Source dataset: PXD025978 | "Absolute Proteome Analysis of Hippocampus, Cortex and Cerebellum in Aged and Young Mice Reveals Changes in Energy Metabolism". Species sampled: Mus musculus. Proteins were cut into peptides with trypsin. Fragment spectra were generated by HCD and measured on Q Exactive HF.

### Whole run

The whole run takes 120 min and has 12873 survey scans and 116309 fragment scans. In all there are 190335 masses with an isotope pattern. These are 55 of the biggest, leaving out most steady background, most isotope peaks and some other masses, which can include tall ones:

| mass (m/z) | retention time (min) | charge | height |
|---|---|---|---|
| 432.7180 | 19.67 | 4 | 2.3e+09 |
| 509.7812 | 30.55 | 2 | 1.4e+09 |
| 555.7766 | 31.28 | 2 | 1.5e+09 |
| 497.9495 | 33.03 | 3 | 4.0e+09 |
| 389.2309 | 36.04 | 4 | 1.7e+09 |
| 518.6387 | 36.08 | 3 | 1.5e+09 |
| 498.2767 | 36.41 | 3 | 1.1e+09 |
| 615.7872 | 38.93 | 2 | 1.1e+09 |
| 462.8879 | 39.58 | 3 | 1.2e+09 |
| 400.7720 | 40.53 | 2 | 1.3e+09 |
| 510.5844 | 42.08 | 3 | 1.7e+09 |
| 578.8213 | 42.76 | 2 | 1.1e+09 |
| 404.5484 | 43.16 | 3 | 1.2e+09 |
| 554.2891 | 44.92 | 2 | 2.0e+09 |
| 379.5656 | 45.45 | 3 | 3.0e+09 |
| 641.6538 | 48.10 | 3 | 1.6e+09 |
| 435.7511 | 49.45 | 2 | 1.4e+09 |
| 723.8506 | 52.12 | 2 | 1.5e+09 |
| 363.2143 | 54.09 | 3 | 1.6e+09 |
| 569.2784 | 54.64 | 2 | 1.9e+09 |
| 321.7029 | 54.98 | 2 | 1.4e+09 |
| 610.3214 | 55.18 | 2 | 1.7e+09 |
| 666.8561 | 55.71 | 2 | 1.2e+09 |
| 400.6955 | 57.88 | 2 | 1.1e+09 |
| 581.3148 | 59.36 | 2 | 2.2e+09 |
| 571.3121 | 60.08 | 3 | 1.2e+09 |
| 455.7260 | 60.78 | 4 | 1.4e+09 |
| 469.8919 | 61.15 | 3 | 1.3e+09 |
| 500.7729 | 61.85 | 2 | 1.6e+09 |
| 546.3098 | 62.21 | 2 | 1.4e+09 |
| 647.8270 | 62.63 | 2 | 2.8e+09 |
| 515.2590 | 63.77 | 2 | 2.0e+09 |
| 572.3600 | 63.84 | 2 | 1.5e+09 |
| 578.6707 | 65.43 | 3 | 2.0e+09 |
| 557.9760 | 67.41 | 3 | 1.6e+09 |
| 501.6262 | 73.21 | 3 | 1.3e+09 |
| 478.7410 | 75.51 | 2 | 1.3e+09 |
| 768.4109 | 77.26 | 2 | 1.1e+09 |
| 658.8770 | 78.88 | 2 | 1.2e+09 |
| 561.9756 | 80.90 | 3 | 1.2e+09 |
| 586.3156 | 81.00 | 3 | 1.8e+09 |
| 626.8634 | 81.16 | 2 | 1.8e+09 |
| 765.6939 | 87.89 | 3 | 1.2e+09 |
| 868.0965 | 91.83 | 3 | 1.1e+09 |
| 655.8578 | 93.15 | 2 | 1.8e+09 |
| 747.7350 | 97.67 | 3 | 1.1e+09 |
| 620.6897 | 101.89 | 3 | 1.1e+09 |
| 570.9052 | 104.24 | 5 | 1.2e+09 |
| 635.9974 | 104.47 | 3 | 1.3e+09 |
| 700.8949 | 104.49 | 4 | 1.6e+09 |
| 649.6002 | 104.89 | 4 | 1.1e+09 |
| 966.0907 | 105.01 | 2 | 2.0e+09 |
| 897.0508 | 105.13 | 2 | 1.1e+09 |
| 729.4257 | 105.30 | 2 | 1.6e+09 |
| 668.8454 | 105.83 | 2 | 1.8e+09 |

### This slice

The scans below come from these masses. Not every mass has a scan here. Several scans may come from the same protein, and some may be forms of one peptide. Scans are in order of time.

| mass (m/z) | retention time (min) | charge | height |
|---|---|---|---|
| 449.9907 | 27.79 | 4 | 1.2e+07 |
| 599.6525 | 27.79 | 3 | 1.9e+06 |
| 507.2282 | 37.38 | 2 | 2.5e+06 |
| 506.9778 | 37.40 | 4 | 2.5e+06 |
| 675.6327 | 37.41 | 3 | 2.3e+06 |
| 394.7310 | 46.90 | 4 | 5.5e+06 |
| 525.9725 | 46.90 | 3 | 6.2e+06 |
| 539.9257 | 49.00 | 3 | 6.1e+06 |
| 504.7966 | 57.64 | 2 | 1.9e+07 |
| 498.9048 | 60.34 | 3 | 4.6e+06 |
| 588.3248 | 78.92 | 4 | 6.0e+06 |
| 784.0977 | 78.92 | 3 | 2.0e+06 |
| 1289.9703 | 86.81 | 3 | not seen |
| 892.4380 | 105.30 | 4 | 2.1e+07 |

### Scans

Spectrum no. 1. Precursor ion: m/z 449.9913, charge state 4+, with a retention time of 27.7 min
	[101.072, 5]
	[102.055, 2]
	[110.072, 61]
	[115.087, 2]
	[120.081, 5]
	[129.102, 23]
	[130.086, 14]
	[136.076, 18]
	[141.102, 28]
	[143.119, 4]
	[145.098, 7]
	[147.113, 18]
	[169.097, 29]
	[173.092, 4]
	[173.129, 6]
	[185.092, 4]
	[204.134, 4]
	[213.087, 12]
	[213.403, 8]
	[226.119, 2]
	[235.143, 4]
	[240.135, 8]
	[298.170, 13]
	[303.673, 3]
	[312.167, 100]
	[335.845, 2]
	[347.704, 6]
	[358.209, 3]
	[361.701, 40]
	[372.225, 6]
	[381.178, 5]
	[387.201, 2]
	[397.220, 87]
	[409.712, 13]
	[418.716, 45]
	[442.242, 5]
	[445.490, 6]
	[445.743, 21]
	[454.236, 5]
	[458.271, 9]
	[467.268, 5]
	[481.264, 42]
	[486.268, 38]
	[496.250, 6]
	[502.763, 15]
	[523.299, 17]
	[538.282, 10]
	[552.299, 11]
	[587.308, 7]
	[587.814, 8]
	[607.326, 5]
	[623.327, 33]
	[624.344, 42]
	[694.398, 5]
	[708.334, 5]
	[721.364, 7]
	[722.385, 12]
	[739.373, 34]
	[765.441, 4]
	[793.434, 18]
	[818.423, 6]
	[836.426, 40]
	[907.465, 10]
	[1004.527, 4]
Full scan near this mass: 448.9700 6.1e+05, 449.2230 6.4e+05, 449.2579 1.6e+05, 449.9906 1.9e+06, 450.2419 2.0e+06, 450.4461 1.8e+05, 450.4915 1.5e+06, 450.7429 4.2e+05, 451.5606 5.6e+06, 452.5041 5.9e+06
Best match: RETVHVAPAPDTYRGK
Reliability: near certain
Protein: Ethanolamine-phosphate phospho-lyase (Etnppl, Q8BWU8)
Explained peaks:
* 102.055 = immonium E
* 110.072 = immonium H
* 129.102 = y_1-H2O
* 130.086 = y_1-NH3
* 136.076 = immonium Y
* 141.102 = AP-CO internal
* 147.113 = y_1
* 169.097 = AP internal
* 185.092 = PD-CO internal
* 204.134 = y_2
* 213.087 = PD internal
* 240.135 = APA internal
* 303.673 = y_5-H2O++
* 312.167 = b_5++
* 361.701 = b_6++
* 381.178 = PAPD internal
* 387.201 = b_3
* 397.220 = b_7++
* 409.712 = y_7-H2O++
* 418.716 = y_7++
* 445.490 = precursor-H2O++++
* 445.743 = b_8++
* 454.236 = y_8++
* 458.271 = a_4
* 481.264 = b_9++
* 486.268 = b_4
* 502.763 = y_9++
* 523.299 = y_4
* 538.282 = y_10++
* 587.308 = b_11++
* 587.814 = y_11++
* 607.326 = y_5-NH3
* 623.327 = b_5
* 624.344 = y_5
* 721.364 = y_6-H2O
* 739.373 = y_6
* 765.441 = a_7
* 793.434 = b_7
* 818.423 = y_7-H2O
* 836.426 = y_7
* 907.465 = y_8
* 1004.527 = y_9

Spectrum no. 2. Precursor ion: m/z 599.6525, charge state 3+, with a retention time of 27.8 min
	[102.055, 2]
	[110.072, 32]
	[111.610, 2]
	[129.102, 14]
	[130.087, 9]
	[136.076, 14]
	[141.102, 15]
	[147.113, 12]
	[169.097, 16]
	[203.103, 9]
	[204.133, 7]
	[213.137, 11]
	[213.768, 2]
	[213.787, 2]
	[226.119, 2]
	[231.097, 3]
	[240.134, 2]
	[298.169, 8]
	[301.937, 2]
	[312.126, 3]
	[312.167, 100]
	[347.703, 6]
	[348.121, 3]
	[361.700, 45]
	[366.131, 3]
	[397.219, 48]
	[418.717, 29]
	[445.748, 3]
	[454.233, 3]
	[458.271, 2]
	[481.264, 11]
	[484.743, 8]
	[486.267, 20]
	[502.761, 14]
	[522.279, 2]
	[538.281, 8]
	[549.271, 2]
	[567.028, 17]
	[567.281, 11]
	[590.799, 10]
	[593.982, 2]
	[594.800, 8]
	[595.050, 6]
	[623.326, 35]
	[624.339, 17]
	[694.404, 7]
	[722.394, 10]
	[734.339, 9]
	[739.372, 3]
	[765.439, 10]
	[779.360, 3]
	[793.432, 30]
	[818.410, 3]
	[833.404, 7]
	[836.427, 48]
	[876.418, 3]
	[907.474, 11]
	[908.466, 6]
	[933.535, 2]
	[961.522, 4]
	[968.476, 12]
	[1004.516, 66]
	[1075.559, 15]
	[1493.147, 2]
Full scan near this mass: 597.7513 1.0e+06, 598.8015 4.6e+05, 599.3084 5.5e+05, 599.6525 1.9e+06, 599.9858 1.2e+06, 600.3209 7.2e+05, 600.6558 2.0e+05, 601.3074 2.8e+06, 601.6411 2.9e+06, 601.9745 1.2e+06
The same neutral mass as scan 1, at another charge and at about the same time. Shared peaks include scan 1's y_2, y_6, y_7, y_7++, y_8++, y_9, y_9++ and y_10++.
Best match: RETVHVAPAPDTYRGK
Reliability: near certain
Protein: Ethanolamine-phosphate phospho-lyase (Etnppl, Q8BWU8)
Explained peaks:
* 102.055 = immonium E
* 110.072 = immonium H
* 129.102 = y_1-H2O
* 130.087 = y_1-NH3
* 136.076 = immonium Y
* 141.102 = AP-CO internal
* 147.113 = y_1
* 169.097 = AP internal
* 203.103 = ET-CO internal
* 204.133 = y_2
* 231.097 = ET internal
* 240.134 = APA internal
* 312.167 = b_5++
* 361.700 = b_6++
* 397.219 = b_7++
* 418.717 = y_7++
* 445.748 = b_8++
* 454.233 = y_8++
* 458.271 = a_4
* 481.264 = b_9++
* 486.267 = b_4
* 502.761 = y_9++
* 538.281 = y_10++
* 593.982 = precursor-NH3+++
* 623.326 = b_5
* 694.404 = a_6
* 722.394 = b_6
* 739.372 = y_6
* 765.439 = a_7
* 793.432 = b_7
* 818.410 = y_7-H2O
* 836.427 = y_7
* 961.522 = b_9
* 1004.516 = y_9
* 1075.559 = y_10

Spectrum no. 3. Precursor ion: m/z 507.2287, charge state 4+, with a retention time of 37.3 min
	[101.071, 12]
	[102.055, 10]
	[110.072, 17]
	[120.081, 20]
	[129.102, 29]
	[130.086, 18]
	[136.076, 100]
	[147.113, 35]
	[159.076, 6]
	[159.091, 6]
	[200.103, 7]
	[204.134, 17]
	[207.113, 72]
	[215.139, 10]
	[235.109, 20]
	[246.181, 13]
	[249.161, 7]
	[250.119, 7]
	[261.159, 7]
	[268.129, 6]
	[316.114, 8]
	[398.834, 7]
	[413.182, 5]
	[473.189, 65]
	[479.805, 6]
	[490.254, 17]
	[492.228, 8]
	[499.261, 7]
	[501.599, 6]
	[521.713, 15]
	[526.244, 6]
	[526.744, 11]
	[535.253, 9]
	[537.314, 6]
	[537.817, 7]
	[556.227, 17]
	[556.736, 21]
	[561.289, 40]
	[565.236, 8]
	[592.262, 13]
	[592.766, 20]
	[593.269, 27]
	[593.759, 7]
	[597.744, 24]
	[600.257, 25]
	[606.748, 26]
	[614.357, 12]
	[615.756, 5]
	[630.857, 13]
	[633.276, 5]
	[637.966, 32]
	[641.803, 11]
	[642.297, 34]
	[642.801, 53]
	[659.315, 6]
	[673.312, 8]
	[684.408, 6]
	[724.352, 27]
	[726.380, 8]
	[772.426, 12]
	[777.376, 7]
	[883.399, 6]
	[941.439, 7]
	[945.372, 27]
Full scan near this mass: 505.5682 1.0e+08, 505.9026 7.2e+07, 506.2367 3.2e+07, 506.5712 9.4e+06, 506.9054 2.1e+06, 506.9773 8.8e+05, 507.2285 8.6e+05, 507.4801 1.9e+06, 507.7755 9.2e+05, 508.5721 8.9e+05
Best match: YREDHEDPSTAYADEVK as its M+1 isotope
Reliability: near certain
Protein: Ethanolamine-phosphate phospho-lyase (Etnppl, Q8BWU8)
Explained peaks:
* 102.055 = immonium E
* 110.072 = immonium H
* 129.102 = y_1-H2O
* 130.086 = y_1-NH3
* 136.076 = immonium Y
* 147.113 = y_1
* 246.181 = y_2
* 316.114 = ADE internal
* 473.189 = b_7++
* 490.254 = y_4
* 521.713 = b_8++
* 556.227 = b_9-H2O++
* 561.289 = y_5
* 565.236 = b_9++
* 606.748 = b_10-H2O++
* 615.756 = b_10++
* 724.352 = y_6
* 777.376 = y_7-H2O
* 945.372 = b_7

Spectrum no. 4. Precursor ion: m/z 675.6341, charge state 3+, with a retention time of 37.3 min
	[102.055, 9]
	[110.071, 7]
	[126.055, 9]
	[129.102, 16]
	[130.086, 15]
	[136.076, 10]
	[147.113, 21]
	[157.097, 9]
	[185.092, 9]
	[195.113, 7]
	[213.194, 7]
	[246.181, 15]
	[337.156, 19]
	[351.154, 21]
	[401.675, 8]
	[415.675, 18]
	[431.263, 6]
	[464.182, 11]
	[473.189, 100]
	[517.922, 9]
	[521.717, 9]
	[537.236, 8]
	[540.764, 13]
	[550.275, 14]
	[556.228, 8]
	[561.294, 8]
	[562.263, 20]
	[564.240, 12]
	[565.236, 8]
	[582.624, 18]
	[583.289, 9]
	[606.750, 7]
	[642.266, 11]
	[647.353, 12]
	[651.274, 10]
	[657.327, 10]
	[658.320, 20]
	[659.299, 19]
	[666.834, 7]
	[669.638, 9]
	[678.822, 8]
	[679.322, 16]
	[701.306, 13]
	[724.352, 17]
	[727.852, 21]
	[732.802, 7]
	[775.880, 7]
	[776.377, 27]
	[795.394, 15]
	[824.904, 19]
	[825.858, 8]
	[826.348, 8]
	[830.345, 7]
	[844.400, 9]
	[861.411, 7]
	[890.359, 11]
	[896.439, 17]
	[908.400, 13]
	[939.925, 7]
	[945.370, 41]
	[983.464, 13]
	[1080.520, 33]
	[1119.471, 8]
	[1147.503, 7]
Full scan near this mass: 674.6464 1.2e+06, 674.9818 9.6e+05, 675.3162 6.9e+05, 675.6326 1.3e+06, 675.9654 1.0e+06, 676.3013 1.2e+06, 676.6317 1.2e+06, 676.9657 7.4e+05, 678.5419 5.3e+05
Best match: YREDHEDPSTAYADEVK
Reliability: near certain
Protein: Ethanolamine-phosphate phospho-lyase (Etnppl, Q8BWU8)
Explained peaks:
* 102.055 = immonium E
* 110.071 = immonium H
* 129.102 = y_1-H2O
* 130.086 = y_1-NH3
* 136.076 = immonium Y
* 147.113 = y_1
* 157.097 = PS-CO internal
* 185.092 = PS internal
* 246.181 = y_2
* 351.154 = b_5++
* 415.675 = b_6++
* 464.182 = b_7-H2O++
* 473.189 = b_7++
* 521.717 = b_8++
* 540.764 = y_10++
* 556.228 = b_9-H2O++
* 561.294 = y_5
* 564.240 = b_4
* 565.236 = b_9++
* 606.750 = b_10-H2O++
* 642.266 = b_11-H2O++
* 651.274 = b_11++
* 701.306 = b_5
* 724.352 = y_6
* 732.802 = b_12++
* 795.394 = y_7
* 830.345 = b_6
* 890.359 = b_15++
* 896.439 = y_8
* 945.370 = b_7
* 983.464 = y_9
* 1080.520 = y_10

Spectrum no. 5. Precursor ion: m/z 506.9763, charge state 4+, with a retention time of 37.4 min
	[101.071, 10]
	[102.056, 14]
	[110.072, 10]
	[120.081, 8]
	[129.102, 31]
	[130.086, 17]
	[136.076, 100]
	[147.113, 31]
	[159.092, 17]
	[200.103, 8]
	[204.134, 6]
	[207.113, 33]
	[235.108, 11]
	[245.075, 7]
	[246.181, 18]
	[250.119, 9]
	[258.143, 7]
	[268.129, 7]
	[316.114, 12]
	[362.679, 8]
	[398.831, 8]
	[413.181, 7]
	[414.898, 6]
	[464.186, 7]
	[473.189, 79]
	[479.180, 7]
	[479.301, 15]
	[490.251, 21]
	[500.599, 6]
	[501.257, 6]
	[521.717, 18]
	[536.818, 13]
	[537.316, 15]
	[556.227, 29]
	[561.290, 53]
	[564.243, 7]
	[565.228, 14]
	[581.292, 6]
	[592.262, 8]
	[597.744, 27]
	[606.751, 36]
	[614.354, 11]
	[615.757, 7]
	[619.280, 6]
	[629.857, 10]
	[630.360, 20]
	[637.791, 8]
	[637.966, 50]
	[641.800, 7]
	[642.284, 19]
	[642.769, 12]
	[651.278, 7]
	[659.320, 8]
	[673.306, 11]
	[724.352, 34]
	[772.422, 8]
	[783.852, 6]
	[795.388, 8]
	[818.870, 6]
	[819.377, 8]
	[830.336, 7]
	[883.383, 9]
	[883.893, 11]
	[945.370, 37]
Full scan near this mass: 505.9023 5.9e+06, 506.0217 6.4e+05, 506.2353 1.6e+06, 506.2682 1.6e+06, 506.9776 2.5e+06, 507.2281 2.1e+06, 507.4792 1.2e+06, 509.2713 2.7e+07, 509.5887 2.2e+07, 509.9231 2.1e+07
The same neutral mass as scan 4, at another charge and at about the same time. Recurring here: that scan's b_8++, b_9++, b_11++, y_1, y_2, y_5, y_6 and y_7.
Best match: YREDHEDPSTAYADEVK
Reliability: near certain
Protein: Ethanolamine-phosphate phospho-lyase (Etnppl, Q8BWU8)
Explained peaks:
* 102.056 = immonium E
* 110.072 = immonium H
* 129.102 = y_1-H2O
* 130.086 = y_1-NH3
* 136.076 = immonium Y
* 147.113 = y_1
* 207.113 = AY-CO internal
* 235.108 = AY internal
* 245.075 = ED internal
* 246.181 = y_2
* 316.114 = ADE internal
* 362.679 = y_6++
* 464.186 = b_7-H2O++
* 473.189 = b_7++
* 479.180 = YADE internal
* 490.251 = y_4
* 521.717 = b_8++
* 556.227 = b_9-H2O++
* 561.290 = y_5
* 564.243 = b_4
* 565.228 = b_9++
* 606.751 = b_10-H2O++
* 615.757 = b_10++
* 651.278 = b_11++
* 724.352 = y_6
* 795.388 = y_7
* 830.336 = b_6
* 945.370 = b_7

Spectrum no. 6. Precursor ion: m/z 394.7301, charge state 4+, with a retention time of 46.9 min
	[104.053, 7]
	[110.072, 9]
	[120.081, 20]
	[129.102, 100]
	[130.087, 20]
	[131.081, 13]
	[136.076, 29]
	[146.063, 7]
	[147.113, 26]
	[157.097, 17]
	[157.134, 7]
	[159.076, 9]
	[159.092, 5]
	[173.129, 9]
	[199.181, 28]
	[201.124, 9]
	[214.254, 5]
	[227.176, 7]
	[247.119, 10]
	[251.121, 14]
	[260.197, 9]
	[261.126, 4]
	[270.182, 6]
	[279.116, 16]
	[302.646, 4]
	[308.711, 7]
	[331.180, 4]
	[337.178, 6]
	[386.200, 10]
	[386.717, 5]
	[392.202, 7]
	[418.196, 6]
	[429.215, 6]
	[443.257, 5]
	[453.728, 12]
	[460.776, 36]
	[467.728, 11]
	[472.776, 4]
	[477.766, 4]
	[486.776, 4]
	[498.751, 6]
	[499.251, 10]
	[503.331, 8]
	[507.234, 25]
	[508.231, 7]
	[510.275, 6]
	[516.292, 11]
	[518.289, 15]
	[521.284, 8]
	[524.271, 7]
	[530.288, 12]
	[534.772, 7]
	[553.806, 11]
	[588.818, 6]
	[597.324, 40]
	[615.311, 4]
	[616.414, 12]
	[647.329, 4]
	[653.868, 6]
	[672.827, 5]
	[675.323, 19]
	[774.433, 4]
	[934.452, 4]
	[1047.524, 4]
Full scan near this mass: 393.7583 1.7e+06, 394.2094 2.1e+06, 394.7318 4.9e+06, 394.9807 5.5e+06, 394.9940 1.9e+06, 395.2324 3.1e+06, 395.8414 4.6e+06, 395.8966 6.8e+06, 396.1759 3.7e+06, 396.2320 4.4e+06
Best match: GVLLSADGPHRNVLK
Reliability: near certain
Protein: Ethanolamine-phosphate phospho-lyase (Etnppl, Q8BWU8)
Explained peaks:
* 110.072 = immonium H
* 129.102 = a_2
* 130.087 = y_1-NH3
* 147.113 = y_1
* 157.097 = b_2
* 260.197 = y_2
* 270.182 = b_3
* 460.776 = y_8++
* 518.289 = y_9++
* 553.806 = y_10++
* 597.324 = y_11++
* 653.868 = y_12++

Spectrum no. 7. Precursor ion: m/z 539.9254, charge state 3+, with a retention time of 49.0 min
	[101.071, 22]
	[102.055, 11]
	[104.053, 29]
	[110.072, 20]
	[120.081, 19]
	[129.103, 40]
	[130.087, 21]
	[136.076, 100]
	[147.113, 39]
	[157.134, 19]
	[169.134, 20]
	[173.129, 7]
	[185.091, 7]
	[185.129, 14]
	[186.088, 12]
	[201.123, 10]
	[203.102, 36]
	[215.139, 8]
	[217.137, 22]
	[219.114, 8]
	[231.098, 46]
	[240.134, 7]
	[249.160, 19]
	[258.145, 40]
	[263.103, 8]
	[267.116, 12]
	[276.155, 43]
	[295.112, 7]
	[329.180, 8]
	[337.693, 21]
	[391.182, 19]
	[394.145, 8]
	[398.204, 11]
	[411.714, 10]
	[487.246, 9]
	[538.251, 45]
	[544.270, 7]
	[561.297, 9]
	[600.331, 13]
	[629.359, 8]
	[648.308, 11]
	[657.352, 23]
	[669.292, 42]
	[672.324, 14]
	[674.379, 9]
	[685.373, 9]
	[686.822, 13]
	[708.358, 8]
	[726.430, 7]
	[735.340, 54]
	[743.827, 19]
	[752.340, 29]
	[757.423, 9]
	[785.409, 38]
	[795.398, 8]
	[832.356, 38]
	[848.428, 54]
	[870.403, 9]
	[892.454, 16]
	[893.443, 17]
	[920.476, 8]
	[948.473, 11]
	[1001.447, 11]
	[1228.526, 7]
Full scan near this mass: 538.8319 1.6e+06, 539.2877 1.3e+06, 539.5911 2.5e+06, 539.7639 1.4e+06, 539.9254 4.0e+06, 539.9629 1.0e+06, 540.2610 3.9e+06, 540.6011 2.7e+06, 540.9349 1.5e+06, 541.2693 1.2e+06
Best match: IMRAQGQYMFDEK as its M+1 isotope
Reliability: near certain
Protein: Ethanolamine-phosphate phospho-lyase (Etnppl, Q8BWU8)
Explained peaks:
* 101.071 = immonium Q
* 102.055 = immonium E
* 104.053 = immonium M
* 120.081 = immonium F
* 129.103 = y_1-H2O
* 130.087 = y_1-NH3
* 136.076 = immonium Y
* 147.113 = y_1
* 186.088 = QG internal
* 201.123 = b_3++
* 217.137 = a_2
* 258.145 = y_2-H2O
* 263.103 = FD internal
* 267.116 = YM-CO internal
* 276.155 = y_2
* 295.112 = YM internal
* 329.180 = b_6++
* 391.182 = y_3
* 394.145 = MFD internal
* 487.246 = MRAQ internal
* 538.251 = y_4
* 600.331 = b_5
* 629.359 = a_6
* 657.352 = b_6
* 669.292 = y_5
* 686.822 = y_11++
* 743.827 = y_12-NH3++
* 752.340 = y_12++
* 785.409 = b_7
* 832.356 = y_6
* 920.476 = a_8
* 948.473 = b_8

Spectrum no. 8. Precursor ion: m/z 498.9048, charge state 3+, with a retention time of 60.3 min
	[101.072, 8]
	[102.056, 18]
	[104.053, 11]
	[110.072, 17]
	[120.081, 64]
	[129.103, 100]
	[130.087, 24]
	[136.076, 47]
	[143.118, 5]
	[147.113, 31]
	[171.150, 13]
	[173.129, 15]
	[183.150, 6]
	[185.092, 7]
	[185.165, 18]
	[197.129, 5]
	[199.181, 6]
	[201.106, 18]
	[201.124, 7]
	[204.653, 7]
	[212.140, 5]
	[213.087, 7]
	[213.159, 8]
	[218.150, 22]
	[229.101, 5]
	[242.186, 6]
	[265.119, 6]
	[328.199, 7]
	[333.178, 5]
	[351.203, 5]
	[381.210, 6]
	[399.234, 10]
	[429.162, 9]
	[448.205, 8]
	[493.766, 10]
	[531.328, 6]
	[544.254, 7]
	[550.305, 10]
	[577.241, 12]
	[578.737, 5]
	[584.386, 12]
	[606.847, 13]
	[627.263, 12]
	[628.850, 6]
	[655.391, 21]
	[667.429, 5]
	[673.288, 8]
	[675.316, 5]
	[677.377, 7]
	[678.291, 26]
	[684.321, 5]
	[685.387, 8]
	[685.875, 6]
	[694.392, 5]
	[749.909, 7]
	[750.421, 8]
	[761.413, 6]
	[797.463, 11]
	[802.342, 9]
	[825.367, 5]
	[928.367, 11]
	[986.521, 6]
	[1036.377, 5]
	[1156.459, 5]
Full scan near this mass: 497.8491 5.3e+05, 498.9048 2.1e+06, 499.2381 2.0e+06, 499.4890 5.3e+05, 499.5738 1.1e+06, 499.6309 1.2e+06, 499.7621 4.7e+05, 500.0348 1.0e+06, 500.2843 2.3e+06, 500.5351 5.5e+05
Best match: IKPPMCFTEDDAK
Reliability: near certain
Protein: Ethanolamine-phosphate phospho-lyase (Etnppl, Q8BWU8)
Explained peaks:
* 102.056 = immonium E
* 104.053 = immonium M
* 120.081 = immonium F
* 129.103 = y_1-H2O
* 130.087 = y_1-NH3
* 147.113 = y_1
* 201.124 = y_2-NH3
* 218.150 = y_2
* 242.186 = b_2
* 333.178 = y_3
* 429.162 = PPMC internal
* 448.205 = y_4
* 550.305 = b_5-NH3
* 577.241 = y_5
* 578.737 = y_10++
* 627.263 = y_11++
* 678.291 = y_6
* 825.367 = y_7
* 928.367 = y_8
* 1156.459 = y_10

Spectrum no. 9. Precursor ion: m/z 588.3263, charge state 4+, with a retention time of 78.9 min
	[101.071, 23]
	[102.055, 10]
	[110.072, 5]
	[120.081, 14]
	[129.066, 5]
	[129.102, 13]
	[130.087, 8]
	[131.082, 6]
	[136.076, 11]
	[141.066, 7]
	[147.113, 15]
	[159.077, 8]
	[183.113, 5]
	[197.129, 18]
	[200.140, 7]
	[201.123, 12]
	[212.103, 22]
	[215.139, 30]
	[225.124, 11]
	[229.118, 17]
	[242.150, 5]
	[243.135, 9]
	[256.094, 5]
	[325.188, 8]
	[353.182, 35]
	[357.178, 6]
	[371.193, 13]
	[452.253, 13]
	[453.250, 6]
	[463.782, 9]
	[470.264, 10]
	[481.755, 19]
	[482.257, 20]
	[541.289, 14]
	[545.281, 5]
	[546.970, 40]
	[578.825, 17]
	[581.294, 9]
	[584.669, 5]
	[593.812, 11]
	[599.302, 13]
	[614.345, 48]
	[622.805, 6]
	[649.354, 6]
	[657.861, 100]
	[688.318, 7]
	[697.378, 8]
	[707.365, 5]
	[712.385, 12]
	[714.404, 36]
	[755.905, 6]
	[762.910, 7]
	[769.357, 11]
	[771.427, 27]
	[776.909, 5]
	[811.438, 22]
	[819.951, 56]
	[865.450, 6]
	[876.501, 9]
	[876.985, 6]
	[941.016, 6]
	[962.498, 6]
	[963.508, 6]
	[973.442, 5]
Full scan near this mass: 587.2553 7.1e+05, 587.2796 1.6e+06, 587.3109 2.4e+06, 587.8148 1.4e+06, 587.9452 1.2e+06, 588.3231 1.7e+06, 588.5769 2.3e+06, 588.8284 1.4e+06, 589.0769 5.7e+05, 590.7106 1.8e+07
Best match: EIQVELPNLSATEAREIPRGK
Reliability: near certain
Protein: Ethanolamine-phosphate phospho-lyase (Etnppl, Q8BWU8)
Explained peaks:
* 101.071 = immonium Q
* 102.055 = a_1
* 129.102 = y_1-H2O
* 130.087 = y_1-NH3
* 131.082 = SA-CO internal
* 141.066 = SA-H2O internal
* 147.113 = y_1
* 159.077 = SA internal
* 183.113 = LS-H2O internal
* 201.123 = LS internal
* 212.103 = PN internal
* 215.139 = a_2
* 225.124 = b_2-H2O
* 229.118 = VE internal
* 242.150 = IQ internal
* 243.135 = b_2
* 325.188 = LPN internal
* 353.182 = b_3-H2O
* 357.178 = QVE internal
* 371.193 = b_3
* 452.253 = b_4-H2O
* 463.782 = y_8++
* 470.264 = b_4
* 546.970 = y_15+++
* 578.825 = y_10++
* 581.294 = b_5-H2O
* 584.669 = y_16+++
* 599.302 = b_5
* 614.345 = y_11++
* 649.354 = y_12-NH3++
* 657.861 = y_12++
* 712.385 = b_6
* 714.404 = y_13++
* 762.910 = y_14-NH3++
* 771.427 = y_14++
* 811.438 = y_15-NH3++
* 819.951 = y_15++
* 876.501 = y_16++
* 941.016 = y_17++

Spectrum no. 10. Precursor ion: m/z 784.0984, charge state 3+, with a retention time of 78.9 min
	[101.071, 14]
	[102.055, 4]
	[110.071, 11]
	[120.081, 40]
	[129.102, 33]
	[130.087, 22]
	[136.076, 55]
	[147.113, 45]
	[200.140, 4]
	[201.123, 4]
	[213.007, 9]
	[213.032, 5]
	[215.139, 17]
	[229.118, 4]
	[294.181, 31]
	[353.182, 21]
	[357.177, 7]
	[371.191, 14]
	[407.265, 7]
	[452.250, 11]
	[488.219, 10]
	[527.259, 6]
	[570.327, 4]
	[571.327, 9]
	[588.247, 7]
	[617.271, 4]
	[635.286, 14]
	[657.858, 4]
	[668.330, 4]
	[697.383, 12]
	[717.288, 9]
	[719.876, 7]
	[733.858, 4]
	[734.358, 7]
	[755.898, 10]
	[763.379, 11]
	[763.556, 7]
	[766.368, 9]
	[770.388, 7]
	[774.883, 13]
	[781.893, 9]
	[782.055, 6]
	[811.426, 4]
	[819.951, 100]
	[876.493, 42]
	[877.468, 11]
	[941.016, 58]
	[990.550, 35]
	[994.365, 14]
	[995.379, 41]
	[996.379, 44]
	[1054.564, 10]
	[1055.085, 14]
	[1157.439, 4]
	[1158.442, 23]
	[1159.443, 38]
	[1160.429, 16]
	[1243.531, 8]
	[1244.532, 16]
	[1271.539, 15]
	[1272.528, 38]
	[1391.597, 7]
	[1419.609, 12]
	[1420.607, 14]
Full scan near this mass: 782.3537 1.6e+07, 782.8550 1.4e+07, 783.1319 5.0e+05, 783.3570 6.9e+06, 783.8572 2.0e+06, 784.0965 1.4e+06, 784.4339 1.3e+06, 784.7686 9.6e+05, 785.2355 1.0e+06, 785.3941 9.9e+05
Same neutral mass as scan 9, at another charge and at about the same time. Recurring here: scan 9's b_3, y_1, y_12++, y_15++, y_16++ and y_17++.
Best match: EIQVELPNLSATEAREIPRGK
Reliability: very likely
Protein: Ethanolamine-phosphate phospho-lyase (Etnppl, Q8BWU8)
Explained peaks:
* 101.071 = immonium Q
* 102.055 = a_1
* 129.102 = y_1-H2O
* 130.087 = y_1-NH3
* 147.113 = y_1
* 215.139 = a_2
* 353.182 = b_3-H2O
* 357.177 = QVE internal
* 371.191 = b_3
* 452.250 = b_4-H2O
* 657.858 = y_12++
* 819.951 = y_15++
* 876.493 = y_16++
* 941.016 = y_17++
* 990.550 = y_18++

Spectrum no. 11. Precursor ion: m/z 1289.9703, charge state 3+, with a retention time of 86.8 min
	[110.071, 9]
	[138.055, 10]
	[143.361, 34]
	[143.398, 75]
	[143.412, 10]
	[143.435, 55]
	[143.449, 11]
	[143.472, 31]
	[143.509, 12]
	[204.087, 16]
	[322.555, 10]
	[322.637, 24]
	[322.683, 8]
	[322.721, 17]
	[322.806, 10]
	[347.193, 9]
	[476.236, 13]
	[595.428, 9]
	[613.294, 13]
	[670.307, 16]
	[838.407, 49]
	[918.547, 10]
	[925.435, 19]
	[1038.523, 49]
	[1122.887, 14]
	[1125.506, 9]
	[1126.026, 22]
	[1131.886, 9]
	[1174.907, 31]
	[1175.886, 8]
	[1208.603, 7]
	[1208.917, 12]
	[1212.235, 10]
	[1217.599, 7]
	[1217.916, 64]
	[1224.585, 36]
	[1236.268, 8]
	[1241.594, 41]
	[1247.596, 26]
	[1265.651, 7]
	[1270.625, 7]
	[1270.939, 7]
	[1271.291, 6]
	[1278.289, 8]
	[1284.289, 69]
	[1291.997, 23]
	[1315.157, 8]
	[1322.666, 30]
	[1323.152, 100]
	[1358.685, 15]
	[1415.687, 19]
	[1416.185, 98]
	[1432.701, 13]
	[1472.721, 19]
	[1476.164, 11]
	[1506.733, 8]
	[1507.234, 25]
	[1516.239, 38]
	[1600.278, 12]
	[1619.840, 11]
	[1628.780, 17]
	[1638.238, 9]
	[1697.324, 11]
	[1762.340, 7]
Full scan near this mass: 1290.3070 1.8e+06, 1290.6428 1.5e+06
Best match: LVLIRHGESAWNLENRFSGWYDADLSPAGHEEAK
Reliability: very likely
Protein: Phosphoglycerate mutase 1 (Pgam1, Q9DBJ1)
Explained peaks:
* 110.071 = immonium H
* 347.193 = y_3
* 476.236 = y_4
* 595.428 = b_5
* 613.294 = y_5
* 670.307 = y_6
* 838.407 = y_8
* 918.547 = b_8
* 925.435 = y_9
* 1038.523 = y_10
* 1125.506 = y_20++
* 1224.585 = y_12
* 1284.289 = precursor-NH3+++
* 1322.666 = b_22++
* 1415.687 = b_24++
* 1506.733 = b_26-H2O++
* 1507.234 = b_26-NH3++

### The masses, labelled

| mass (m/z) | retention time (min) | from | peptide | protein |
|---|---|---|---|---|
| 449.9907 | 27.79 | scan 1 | RETVHVAPAPDTYRGK | Etnppl |
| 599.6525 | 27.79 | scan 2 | RETVHVAPAPDTYRGK | Etnppl |
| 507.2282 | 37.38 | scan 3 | YREDHEDPSTAYADEVK as its M+1 isotope | Etnppl |
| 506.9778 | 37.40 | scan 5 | YREDHEDPSTAYADEVK | Etnppl |
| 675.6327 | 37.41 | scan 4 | YREDHEDPSTAYADEVK | Etnppl |
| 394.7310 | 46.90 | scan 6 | GVLLSADGPHRNVLK | Etnppl |
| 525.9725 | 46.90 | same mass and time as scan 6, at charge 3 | GVLLSADGPHRNVLK | Etnppl |
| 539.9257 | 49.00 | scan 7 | IMRAQGQYMFDEK as its M+1 isotope | Etnppl |
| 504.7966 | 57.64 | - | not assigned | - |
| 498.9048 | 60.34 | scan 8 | IKPPMCFTEDDAK | Etnppl |
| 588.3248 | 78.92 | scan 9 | EIQVELPNLSATEAREIPRGK | Etnppl |
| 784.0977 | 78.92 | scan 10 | EIQVELPNLSATEAREIPRGK | Etnppl |
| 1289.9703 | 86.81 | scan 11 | LVLIRHGESAWNLENRFSGWYDADLSPAGHEEAK | Pgam1 |
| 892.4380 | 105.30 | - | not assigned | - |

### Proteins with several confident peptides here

- Scans 1, 2, 3, 4, 5, 6, 7, 8, 9 and 10: 6 peptides of Ethanolamine-phosphate phospho-lyase (Etnppl, Q8BWU8). These scans cover residues 33-45, 162-194, 396-423 and 461-481 of its 499 residues.